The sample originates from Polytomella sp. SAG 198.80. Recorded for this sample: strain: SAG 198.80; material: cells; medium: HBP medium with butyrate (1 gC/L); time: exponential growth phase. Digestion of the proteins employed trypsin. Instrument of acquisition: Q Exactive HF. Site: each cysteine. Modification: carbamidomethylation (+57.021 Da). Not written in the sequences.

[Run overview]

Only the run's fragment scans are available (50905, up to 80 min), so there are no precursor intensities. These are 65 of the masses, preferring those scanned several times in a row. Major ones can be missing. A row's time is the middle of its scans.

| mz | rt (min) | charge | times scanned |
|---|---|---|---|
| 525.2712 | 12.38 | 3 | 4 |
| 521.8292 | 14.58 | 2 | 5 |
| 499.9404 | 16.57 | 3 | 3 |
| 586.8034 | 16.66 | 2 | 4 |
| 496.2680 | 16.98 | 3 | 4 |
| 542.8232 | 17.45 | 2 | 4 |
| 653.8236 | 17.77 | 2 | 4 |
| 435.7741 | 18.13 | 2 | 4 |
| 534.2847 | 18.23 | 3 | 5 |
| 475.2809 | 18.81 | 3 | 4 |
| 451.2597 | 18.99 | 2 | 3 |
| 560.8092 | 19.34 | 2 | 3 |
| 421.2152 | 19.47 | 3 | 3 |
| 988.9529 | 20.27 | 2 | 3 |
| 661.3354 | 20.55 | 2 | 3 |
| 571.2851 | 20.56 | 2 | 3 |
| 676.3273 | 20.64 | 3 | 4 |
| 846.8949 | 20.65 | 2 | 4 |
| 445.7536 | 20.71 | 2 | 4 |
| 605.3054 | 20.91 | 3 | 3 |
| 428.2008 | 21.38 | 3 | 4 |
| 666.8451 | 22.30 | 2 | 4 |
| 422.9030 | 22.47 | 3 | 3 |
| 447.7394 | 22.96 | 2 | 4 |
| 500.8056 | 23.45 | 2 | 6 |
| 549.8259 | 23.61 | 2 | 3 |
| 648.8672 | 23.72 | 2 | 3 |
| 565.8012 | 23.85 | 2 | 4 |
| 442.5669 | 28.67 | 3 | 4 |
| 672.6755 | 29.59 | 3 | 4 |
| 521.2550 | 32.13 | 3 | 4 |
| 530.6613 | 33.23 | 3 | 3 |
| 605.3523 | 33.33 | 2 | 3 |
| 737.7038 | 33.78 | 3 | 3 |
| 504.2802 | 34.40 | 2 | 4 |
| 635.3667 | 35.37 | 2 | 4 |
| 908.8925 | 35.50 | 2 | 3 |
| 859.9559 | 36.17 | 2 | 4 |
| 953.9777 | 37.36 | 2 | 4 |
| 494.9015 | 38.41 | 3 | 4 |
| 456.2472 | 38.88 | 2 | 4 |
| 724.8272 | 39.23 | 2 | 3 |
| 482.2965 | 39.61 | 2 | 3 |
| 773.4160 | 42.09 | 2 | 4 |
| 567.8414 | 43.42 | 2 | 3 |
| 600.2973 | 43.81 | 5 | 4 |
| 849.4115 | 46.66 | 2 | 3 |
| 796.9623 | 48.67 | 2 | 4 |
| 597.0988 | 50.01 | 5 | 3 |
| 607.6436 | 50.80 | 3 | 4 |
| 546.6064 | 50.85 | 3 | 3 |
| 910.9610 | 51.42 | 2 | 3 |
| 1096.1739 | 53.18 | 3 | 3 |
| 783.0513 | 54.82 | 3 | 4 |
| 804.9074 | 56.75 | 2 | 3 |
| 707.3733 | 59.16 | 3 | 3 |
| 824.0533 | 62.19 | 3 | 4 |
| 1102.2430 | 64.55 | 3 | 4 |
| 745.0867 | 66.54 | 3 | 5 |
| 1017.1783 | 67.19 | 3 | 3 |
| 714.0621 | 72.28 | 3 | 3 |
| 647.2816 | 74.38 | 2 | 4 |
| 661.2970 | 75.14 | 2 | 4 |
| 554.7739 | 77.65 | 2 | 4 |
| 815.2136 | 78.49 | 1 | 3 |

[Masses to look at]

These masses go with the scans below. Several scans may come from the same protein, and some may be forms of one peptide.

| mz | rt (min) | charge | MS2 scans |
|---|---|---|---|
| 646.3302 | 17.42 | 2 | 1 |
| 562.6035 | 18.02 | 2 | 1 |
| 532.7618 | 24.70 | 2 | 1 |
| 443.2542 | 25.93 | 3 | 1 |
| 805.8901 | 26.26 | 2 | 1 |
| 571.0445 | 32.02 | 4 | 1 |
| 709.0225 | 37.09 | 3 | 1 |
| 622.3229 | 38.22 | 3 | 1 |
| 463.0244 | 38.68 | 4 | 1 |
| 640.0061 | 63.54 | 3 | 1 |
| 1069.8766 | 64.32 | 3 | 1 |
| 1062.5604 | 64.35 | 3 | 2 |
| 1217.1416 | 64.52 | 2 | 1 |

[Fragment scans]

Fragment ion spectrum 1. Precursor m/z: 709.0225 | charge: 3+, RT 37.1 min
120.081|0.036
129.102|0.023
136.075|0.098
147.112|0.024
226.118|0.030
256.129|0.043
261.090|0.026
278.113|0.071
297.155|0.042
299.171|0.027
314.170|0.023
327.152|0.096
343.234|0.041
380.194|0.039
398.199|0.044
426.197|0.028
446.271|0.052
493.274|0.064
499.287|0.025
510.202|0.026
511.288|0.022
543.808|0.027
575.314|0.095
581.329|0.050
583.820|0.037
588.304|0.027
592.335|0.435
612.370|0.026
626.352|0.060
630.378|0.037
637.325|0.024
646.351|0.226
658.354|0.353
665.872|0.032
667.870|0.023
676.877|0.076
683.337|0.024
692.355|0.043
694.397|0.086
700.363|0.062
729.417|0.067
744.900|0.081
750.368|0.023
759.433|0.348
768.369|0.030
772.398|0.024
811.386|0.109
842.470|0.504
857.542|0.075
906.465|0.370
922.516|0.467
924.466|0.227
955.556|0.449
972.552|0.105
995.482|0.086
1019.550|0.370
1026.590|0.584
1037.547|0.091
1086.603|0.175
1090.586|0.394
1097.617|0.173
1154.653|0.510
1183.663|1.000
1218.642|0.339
Top hit: GGYMEVTGFPNDVKEQIIK
ID confidence: 90%
Protein: alanine transaminase (PPAR00522_LOCUS7866, A0A7S0UTI2, Polytomella parva)
Interpreted peaks: 1183.663 -> y10 | 592.335 -> y10++ | 924.466 -> y16++ | 1086.603 -> y9 | 136.075 -> imm Y | 744.900 -> y13++ | 857.542 -> y7 | 278.113 -> b3 | 630.378 -> y5 | 583.820 -> y10-NH3++ | 120.081 -> imm F | 665.872 -> y11++ | 426.197 -> internal-PNDV | 543.808 -> y9++ | 612.370 -> y5-H2O | 499.287 -> internal-KEQI | 683.337 -> internal-PNDVKE | 147.112 -> y1 | 129.102 -> y1-H2O
Another precursor seems to contribute: TPGAALM(ox)LAELASR [z=2] - 256.129 -> b3 | 398.199 -> b5 | 446.271 -> y4 | 511.288 -> b6 | 575.314 -> y5 | 646.351 -> y6 | 759.433 -> y7 | 906.465 -> y8 | 1019.550 -> y9 | 1090.586 -> y10 | 1218.642 -> y12

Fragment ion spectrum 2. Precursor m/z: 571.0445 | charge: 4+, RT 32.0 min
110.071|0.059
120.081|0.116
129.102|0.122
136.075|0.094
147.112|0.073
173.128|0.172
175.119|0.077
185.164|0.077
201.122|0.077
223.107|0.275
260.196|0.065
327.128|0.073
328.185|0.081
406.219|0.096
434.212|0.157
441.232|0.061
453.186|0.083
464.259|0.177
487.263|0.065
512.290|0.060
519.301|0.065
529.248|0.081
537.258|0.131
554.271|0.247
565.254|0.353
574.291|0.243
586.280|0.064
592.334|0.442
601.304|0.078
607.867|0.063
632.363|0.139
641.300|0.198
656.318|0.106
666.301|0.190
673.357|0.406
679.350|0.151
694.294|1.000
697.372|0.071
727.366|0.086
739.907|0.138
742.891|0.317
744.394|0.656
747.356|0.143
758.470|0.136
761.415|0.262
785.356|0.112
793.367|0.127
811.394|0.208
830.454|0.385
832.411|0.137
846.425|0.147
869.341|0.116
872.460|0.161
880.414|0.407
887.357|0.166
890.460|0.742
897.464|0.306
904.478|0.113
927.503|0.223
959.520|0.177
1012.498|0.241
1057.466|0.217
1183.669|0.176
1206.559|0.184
Against scan 1, this peptide measures about 156.10 Da heavier. The peaks in common include that scan's y1, y10 and y10++. Moved by the same mass: scan 1's b3 to 434.212 (b4 here).
Top hit: RGGYMEVTGFPNDVKEQIIK
ID confidence: 90%
Protein: alanine transaminase (PPAR00522_LOCUS7866, A0A7S0UTI2, Polytomella parva)
Interpreted peaks: 694.294 -> b6 | 592.334 -> y10++ | 565.254 -> b5 | 666.301 -> a6 | 1183.669 -> y10 | 434.212 -> b4 | 758.470 -> y6 | 537.258 -> a5 | 793.367 -> b7 | 129.102 -> y1-H2O | 120.081 -> imm F | 406.219 -> a4 | 136.075 -> imm Y | 147.112 -> y1 | 327.128 -> internal-PND | 260.196 -> y2

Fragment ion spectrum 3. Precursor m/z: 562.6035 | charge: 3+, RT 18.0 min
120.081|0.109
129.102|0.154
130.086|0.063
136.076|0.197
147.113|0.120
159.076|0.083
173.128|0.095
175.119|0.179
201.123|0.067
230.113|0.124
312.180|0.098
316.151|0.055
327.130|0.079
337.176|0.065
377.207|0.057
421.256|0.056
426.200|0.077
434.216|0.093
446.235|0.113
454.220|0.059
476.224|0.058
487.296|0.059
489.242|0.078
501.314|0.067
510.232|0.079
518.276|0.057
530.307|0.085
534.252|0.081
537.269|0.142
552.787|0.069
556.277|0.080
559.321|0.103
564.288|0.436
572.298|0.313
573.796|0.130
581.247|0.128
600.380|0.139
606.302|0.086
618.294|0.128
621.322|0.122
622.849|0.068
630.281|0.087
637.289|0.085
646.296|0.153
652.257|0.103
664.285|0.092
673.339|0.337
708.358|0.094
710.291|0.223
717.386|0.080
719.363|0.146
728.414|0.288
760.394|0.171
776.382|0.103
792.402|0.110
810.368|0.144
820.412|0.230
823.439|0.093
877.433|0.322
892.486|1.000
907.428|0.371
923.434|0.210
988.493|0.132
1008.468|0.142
Top hit: RGGYM(ox)EVTGFPNDVK
ID confidence: 99%
Protein: alanine transaminase (PPAR00522_LOCUS7866, A0A7S0UTI2, Polytomella parva)
Interpreted peaks: 877.433 -> y8 | 572.298 -> y5 | 710.291 -> b6 | 136.076 -> imm Y | 129.102 -> y1-H2O | 719.363 -> y6 | 618.294 -> y11-NH3++ | 581.247 -> b5 | 147.113 -> y1 | 120.081 -> imm F | 776.382 -> y7 | 434.216 -> b4 | 130.086 -> y1-NH3

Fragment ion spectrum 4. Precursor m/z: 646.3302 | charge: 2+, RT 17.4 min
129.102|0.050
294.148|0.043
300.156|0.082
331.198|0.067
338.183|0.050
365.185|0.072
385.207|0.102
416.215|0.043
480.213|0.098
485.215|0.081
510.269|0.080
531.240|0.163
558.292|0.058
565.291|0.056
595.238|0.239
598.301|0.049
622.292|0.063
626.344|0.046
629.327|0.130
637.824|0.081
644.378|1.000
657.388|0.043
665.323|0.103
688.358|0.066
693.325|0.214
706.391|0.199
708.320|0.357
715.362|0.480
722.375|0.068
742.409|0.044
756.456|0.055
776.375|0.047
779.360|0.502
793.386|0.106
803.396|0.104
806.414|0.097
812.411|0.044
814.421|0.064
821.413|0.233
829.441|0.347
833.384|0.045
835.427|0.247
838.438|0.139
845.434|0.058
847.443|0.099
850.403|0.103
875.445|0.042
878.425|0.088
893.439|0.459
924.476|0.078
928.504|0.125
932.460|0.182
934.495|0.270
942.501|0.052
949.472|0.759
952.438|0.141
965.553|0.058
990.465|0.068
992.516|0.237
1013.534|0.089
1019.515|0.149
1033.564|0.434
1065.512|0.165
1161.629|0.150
Top hit: GEIVSIAQEM(ox)AK
ID confidence: 90%
Protein: alanine transaminase (PPAR00522_LOCUS7866, A0A7S0UTI2, Polytomella parva)
Interpreted peaks: 893.439 -> y8 | 829.441 -> y8-CH4SO | 992.516 -> y9 | 693.325 -> y6 | 629.327 -> y6-CH4SO | 806.414 -> y7 | 300.156 -> b3 | 637.824 -> precursor-NH3++ | 365.185 -> y3 | 622.292 -> y5 | 558.292 -> y5-CH4SO | 129.102 -> y1-H2O | 742.409 -> y7-CH4SO | 875.445 -> y8-H2O

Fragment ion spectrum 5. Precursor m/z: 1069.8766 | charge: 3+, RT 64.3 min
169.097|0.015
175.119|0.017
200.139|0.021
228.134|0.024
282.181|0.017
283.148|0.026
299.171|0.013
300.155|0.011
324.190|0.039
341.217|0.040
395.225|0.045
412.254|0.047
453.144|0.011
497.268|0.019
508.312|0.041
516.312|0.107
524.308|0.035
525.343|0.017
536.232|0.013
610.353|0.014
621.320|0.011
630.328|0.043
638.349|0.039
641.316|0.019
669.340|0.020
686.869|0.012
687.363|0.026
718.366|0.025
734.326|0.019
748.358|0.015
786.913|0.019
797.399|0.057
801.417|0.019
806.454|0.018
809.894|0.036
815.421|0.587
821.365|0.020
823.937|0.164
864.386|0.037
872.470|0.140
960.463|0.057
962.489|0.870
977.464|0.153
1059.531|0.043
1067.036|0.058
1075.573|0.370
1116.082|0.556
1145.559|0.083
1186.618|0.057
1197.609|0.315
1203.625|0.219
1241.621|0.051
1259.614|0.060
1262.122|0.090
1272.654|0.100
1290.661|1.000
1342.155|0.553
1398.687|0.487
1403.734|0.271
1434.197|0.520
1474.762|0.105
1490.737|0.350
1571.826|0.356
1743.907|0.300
Top hit: QVLALCEYPALLENPAISQIFPSDVIER, carrying a sodium ion in place of a proton (+21.982 Da) at an undetermined site
ID confidence: 90%
Protein: alanine transaminase (PPAR00522_LOCUS7866, A0A7S0UTI2, Polytomella parva)
Interpreted peaks: 1290.661 -> y11 | 962.489 -> y8 | 815.421 -> y7 | 1116.082 -> y20++ | 1342.155 -> y23++ | 1434.197 -> y25++ | 1398.687 -> y24++ | 1075.573 -> y9 | 1571.826 -> y14 | 1490.737 -> y26++ | 1197.609 -> y21++ | 1403.734 -> y12 | 1203.625 -> y10 | 977.464 -> b8 | 516.312 -> y4 | 1474.762 -> y13 | 1272.654 -> y11-H2O | 1262.122 -> y22++ | 1145.559 -> b10 | 1186.618 -> y10-NH3 | 797.399 -> b7-NH3 | 960.463 -> b8-NH3 | 1241.621 -> b11-NH3 | 412.254 -> b4 | 395.225 -> b4-NH3 | 508.312 -> b5-NH3 | 341.217 -> b3 | 324.190 -> b3-NH3 | 718.366 -> y6 | 228.134 -> b2 | 200.139 -> a2 | 497.268 -> internal-PAISQ | 525.343 -> b5 | 175.119 -> y1 | 282.181 -> internal-PAL | 169.097 -> internal-PA | 610.353 -> internal-PAISQI | 453.144 -> internal-CEY

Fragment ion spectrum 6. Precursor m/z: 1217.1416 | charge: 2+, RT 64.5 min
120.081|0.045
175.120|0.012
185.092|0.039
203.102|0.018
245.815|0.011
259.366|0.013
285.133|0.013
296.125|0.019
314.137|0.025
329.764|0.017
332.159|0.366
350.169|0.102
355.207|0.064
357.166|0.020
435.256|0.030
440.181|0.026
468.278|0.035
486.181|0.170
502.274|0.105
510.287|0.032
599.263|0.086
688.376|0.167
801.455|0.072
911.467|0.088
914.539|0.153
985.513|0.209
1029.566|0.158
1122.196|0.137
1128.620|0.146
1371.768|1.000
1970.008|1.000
Top hit: TTFLPSEGDIGSVVDLLSVFHAK as its M+1 isotope
ID confidence: 99%
Protein: alanine transaminase (PPAR00522_LOCUS7866, A0A7S0UTI2, Polytomella parva)
Interpreted peaks: 1970.008 -> y19 | 332.159 -> b3-H2O | 985.513 -> y19++ | 486.181 -> internal-PSEGD | 688.376 -> y6 | 1029.566 -> y9 | 914.539 -> y8 | 502.274 -> y4 | 350.169 -> b3 | 599.263 -> internal-PSEGDI | 801.455 -> y7 | 355.207 -> y3 | 120.081 -> imm F | 185.092 -> b2-H2O | 203.102 -> b2 | 285.133 -> internal-FH

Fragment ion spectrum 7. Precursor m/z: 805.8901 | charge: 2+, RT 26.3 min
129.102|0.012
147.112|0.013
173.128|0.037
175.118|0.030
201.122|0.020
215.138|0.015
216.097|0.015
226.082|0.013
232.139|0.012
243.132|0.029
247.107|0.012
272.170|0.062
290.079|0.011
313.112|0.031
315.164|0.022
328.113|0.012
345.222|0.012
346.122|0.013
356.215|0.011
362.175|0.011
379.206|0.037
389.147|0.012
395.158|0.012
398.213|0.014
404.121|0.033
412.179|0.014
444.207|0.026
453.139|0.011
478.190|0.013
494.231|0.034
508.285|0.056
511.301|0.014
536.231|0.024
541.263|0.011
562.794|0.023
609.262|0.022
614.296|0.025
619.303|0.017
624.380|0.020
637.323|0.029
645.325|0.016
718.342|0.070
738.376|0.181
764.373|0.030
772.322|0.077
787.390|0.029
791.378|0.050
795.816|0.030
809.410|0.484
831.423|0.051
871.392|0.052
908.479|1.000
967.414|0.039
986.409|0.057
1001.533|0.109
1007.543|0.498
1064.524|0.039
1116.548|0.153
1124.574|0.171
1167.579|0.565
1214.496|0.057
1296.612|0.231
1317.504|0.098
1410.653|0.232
Top hit: SINECVVATEYAVR
ID confidence: 90%
Protein: alanine transaminase (PPAR00522_LOCUS7866, A0A7S0UTI2, Polytomella parva)
Interpreted peaks: 908.479 -> y8 | 1167.579 -> y10 | 1007.543 -> y9 | 809.410 -> y7 | 1410.653 -> y12 | 1296.612 -> y11 | 738.376 -> y6 | 508.285 -> y4 | 173.128 -> a2 | 404.121 -> internal-NEC | 175.118 -> y1 | 637.323 -> y5 | 444.207 -> b4 | 315.164 -> b3 | 201.122 -> b2 | 345.222 -> y3 | 389.147 -> internal-ECV | 290.079 -> internal-EC

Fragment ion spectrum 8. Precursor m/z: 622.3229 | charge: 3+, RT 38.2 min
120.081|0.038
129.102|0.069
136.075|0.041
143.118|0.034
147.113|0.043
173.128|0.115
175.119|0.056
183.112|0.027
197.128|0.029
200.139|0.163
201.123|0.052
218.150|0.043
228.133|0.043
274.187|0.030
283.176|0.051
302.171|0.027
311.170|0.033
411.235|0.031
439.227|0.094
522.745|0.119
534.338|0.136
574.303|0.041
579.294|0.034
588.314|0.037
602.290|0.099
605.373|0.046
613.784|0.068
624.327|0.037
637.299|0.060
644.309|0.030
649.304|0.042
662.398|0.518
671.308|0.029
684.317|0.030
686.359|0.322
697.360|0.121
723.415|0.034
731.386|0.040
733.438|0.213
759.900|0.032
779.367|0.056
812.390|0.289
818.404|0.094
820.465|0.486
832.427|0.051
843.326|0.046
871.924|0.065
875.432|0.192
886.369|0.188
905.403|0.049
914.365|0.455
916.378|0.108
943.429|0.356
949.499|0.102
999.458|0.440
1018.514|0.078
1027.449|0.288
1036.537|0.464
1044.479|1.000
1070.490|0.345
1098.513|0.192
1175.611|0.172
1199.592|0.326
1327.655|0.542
Top hit: NIPGGVGAYSESAGAFIVR
ID confidence: 99%
Protein: alanine transaminase (PPAR00522_LOCUS7866, A0A7S0UTI2, Polytomella parva)
Interpreted peaks: 1327.655 -> y13 | 662.398 -> y6 | 820.465 -> y8 | 1036.537 -> y10 | 1199.592 -> y11 | 812.390 -> b9-NH3 | 733.438 -> y7 | 200.139 -> a2 | 534.338 -> y4 | 949.499 -> y9 | 439.227 -> b5 | 1018.514 -> y10-H2O | 175.119 -> y1 | 605.373 -> y5 | 228.133 -> b2 | 136.075 -> imm Y | 120.081 -> imm F | 311.170 -> internal-PGGV | 411.235 -> a5 | 274.187 -> y2

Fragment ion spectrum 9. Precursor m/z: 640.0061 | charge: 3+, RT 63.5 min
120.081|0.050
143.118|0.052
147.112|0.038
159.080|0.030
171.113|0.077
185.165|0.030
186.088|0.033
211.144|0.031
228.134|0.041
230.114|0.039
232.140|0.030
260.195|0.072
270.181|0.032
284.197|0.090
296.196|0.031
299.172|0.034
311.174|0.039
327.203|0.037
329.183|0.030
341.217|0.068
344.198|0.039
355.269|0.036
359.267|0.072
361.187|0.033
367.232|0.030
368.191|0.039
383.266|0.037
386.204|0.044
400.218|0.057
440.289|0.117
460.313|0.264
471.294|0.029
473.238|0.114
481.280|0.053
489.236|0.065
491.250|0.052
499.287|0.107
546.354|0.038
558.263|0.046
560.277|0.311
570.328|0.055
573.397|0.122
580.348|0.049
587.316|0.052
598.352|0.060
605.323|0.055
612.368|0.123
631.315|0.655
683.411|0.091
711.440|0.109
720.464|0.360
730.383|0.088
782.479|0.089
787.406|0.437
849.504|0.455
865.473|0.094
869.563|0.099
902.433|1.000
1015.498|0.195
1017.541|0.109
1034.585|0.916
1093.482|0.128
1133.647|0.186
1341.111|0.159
Top hit: LSFSGLLNAIDGVAAQEGR
ID confidence: 99%
Protein: Mitochondrial chaperone BCS1-like ATPase lid domain-containing protein (PPAR00522_LOCUS9340, A0A7S0UVA8, Polytomella parva)
Interpreted peaks: 902.433 -> y9 | 631.315 -> y6 | 787.406 -> y8 | 560.277 -> y5 | 730.383 -> y7 | 341.217 -> internal-LLN | 489.236 -> y4 | 605.323 -> b6 | 587.316 -> b6-H2O | 120.081 -> imm F | 228.134 -> internal-GVA | 299.172 -> internal-LNA | 361.187 -> y3 | 232.140 -> y2
Another precursor seems to contribute: VAIVGITGAVGQEFLTVLK [z=3] - 147.112 -> y1 | 171.113 -> b2 | 260.195 -> y2 | 284.197 -> b3 | 359.267 -> y3 | 383.266 -> b4 | 440.289 -> b5 | 460.313 -> y4 | 573.397 -> y5 | 711.440 -> b8 | 720.464 -> y6 | 782.479 -> b9 | 849.504 -> y7 | 1034.585 -> y9 | 1133.647 -> y10

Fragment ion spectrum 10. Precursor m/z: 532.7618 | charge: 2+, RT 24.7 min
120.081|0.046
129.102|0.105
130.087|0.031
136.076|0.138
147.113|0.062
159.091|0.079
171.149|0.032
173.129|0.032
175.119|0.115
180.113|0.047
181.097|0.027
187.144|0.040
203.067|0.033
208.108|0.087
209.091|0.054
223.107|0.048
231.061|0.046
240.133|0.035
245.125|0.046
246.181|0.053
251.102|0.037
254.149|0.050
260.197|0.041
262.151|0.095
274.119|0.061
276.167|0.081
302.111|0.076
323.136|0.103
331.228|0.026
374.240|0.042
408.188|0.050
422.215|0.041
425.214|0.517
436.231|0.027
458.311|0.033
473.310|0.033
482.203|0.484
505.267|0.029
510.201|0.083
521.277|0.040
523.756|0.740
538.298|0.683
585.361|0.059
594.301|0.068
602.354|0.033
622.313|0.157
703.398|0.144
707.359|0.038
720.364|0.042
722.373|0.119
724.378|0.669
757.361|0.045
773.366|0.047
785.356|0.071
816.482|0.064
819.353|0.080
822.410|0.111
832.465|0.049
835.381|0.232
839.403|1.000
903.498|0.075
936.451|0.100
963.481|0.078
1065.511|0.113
Top hit: QPDWLYSR
ID confidence: 99%
Protein: alanine transaminase (PPAR00522_LOCUS7866, A0A7S0UTI2, Polytomella parva)
Interpreted peaks: 839.403 -> y6 | 523.756 -> precursor-H2O++ | 538.298 -> y4 | 724.378 -> y5 | 425.214 -> y3 | 136.076 -> imm Y | 175.119 -> y1 | 323.136 -> b3-H2O | 936.451 -> y7 | 262.151 -> y2 | 208.108 -> b2-H2O | 510.201 -> b4-NH3 | 159.091 -> imm W | 302.111 -> internal-DW | 785.356 -> b6-H2O | 274.119 -> internal-DW-CO | 209.091 -> b2-NH3 | 408.188 -> y3-NH3 | 223.107 -> internal-YS-CO | 245.125 -> y2-NH3 | 521.277 -> y4-NH3 | 251.102 -> internal-YS

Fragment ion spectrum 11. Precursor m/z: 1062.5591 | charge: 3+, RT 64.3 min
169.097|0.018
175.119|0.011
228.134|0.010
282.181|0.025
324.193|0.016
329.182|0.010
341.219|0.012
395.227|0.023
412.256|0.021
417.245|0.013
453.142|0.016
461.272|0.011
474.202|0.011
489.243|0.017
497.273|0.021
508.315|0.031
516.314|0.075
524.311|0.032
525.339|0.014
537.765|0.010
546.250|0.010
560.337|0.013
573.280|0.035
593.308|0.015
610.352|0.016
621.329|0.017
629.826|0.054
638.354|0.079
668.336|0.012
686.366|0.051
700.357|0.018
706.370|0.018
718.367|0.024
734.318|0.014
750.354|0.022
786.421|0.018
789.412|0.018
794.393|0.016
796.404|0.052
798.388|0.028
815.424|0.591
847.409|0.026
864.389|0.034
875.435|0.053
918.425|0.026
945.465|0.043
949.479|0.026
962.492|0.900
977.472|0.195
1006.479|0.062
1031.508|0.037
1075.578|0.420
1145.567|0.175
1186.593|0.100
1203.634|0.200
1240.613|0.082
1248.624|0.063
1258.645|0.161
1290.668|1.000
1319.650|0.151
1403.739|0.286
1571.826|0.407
Against scan 5, the neutral mass is about 21.95 Da lighter. Shared peaks include scan 5's y6, y7, y8, y9, y10, y11, y12 and y14.
Top hit: QVLALCEYPALLENPAISQIFPSDVIER
ID confidence: 99%
Protein: alanine transaminase (PPAR00522_LOCUS7866, A0A7S0UTI2, Polytomella parva)
Interpreted peaks: 1290.668 -> y11 | 962.492 -> y8 | 815.424 -> y7 | 1075.578 -> y9 | 1571.826 -> y14 | 1403.739 -> y12 | 1203.634 -> y10 | 977.472 -> b8 | 1145.567 -> b10 | 1258.645 -> b11 | 1186.593 -> y10-NH3 | 516.314 -> y4 | 796.404 -> b7-H2O | 945.465 -> y8-NH3 | 508.315 -> b5-NH3 | 798.388 -> y7-NH3 | 949.479 -> a8 | 282.181 -> internal-PAL | 718.367 -> y6 | 395.227 -> b4-NH3 | 497.273 -> internal-PAISQ | 412.256 -> b4 | 700.357 -> y6-H2O | 169.097 -> internal-PA | 786.421 -> y14++ | 610.352 -> internal-PAISQI | 453.142 -> internal-CEY | 324.193 -> b3-NH3 | 593.308 -> y10-H2O++ | 525.339 -> b5 | 417.245 -> y3 | 668.336 -> b6-NH3 | 341.219 -> b3 | 175.119 -> y1 | 474.202 -> internal-ALCE | 228.134 -> b2 | 329.182 -> internal-ISQ

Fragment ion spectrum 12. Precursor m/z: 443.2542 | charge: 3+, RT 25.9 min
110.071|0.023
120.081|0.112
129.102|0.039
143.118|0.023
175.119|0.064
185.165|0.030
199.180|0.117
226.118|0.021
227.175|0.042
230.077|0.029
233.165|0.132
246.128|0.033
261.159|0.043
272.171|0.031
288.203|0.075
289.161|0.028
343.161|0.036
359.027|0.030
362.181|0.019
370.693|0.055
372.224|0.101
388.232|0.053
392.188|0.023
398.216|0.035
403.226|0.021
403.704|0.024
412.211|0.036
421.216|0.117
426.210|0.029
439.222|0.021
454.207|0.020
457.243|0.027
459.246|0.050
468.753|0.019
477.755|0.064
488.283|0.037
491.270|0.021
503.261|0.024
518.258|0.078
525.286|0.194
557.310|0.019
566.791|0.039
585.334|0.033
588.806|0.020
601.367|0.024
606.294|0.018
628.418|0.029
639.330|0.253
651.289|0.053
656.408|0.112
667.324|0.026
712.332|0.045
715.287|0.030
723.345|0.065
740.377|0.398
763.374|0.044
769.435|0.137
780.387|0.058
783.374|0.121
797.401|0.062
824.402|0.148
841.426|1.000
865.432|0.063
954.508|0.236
Top hit: LLFLTTNHVNR
ID confidence: 99%
Protein: Mitochondrial chaperone BCS1-like ATPase lid domain-containing protein (PPAR00522_LOCUS9340, A0A7S0UVA8, Polytomella parva)
Interpreted peaks: 841.426 -> y7 | 740.377 -> y6 | 639.330 -> y5 | 954.508 -> y8 | 525.286 -> y4 | 824.402 -> y7-NH3 | 233.165 -> internal-LF-CO | 421.216 -> y7++ | 199.180 -> a2 | 120.081 -> imm F | 723.345 -> y6-NH3 | 175.119 -> y1 | 477.755 -> y8++ | 370.693 -> y6++ | 388.232 -> y3 | 261.159 -> internal-LF | 227.175 -> b2 | 412.211 -> y7-H2O++ | 289.161 -> y2 | 110.071 -> imm H | 362.181 -> y6-NH3++ | 468.753 -> y8-H2O++

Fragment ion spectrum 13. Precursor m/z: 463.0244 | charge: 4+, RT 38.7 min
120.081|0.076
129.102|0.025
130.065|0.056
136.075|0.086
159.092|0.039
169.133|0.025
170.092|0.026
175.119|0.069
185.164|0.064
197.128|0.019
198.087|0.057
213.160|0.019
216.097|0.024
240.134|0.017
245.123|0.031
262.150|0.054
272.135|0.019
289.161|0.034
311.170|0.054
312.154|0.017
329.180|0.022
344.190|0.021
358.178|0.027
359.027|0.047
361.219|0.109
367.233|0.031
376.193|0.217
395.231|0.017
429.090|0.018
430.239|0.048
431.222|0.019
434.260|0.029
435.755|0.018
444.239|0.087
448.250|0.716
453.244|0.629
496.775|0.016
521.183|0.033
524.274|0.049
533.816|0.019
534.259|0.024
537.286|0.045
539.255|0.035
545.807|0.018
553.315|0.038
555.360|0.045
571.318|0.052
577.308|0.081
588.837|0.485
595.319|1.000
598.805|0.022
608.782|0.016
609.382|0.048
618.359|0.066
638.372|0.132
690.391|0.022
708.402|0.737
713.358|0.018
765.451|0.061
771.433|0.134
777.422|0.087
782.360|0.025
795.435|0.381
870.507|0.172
Top hit: EGLLEKLPVVSLHSISK
ID confidence: 90%
Protein: alanine transaminase (PPAR00522_LOCUS7866, A0A7S0UTI2, Polytomella parva)
Interpreted peaks: 870.507 -> y8 | 771.433 -> y7 | 765.451 -> b7-H2O | 571.318 -> y5 | 524.274 -> b5-H2O | 434.260 -> y4 | 129.102 -> y1-H2O | 533.816 -> y10++ | 435.755 -> y8++ | 395.231 -> b4-H2O

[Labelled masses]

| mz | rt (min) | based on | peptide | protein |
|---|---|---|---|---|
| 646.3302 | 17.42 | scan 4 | GEIVSIAQEM(ox)AK | alanine transaminase (A0A7S0UTI2) |
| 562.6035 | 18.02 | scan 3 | RGGYM(ox)EVTGFPNDVK | alanine transaminase (A0A7S0UTI2) |
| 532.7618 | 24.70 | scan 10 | QPDWLYSR | alanine transaminase (A0A7S0UTI2) |
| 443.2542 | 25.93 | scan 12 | LLFLTTNHVNR | Mitochondrial chaperone BCS1-like ATPase lid domain-containing protein (A0A7S0UVA8) |
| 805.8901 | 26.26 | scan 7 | SINECVVATEYAVR | alanine transaminase (A0A7S0UTI2) |
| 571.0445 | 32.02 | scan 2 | RGGYMEVTGFPNDVKEQIIK | alanine transaminase (A0A7S0UTI2) |
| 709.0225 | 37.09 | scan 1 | GGYMEVTGFPNDVKEQIIK | alanine transaminase (A0A7S0UTI2) |
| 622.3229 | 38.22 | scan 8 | NIPGGVGAYSESAGAFIVR | alanine transaminase (A0A7S0UTI2) |
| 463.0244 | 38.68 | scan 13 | EGLLEKLPVVSLHSISK | alanine transaminase (A0A7S0UTI2) |
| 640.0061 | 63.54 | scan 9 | LSFSGLLNAIDGVAAQEGR | Mitochondrial chaperone BCS1-like ATPase lid domain-containing protein (A0A7S0UVA8) |
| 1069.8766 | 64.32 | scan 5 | QVLALCEYPALLENPAISQIFPSDVIER + a sodium ion in place of a proton (+21.982 Da) (site open) | alanine transaminase (A0A7S0UTI2) |
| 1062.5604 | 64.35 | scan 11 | QVLALCEYPALLENPAISQIFPSDVIER | alanine transaminase (A0A7S0UTI2) |
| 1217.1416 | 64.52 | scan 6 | TTFLPSEGDIGSVVDLLSVFHAK as its M+1 isotope | alanine transaminase (A0A7S0UTI2) |

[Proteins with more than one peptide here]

- Scans 1, 2, 3, 4, 5, 6, 7, 8, 10, 11 and 13: 10 peptides of alanine transaminase (PPAR00522_LOCUS7866, A0A7S0UTI2, Polytomella parva). These scans cover residues 83-108, 145-172, 179-197, 358-374, 383-402, 494-501 and 528-550 of its 558 residues.
- Scans 9 and 12: 2 peptides of Mitochondrial chaperone BCS1-like ATPase lid domain-containing protein (PPAR00522_LOCUS9340, A0A7S0UVA8, Polytomella parva). These scans cover residues 103-132 of its 431 residues.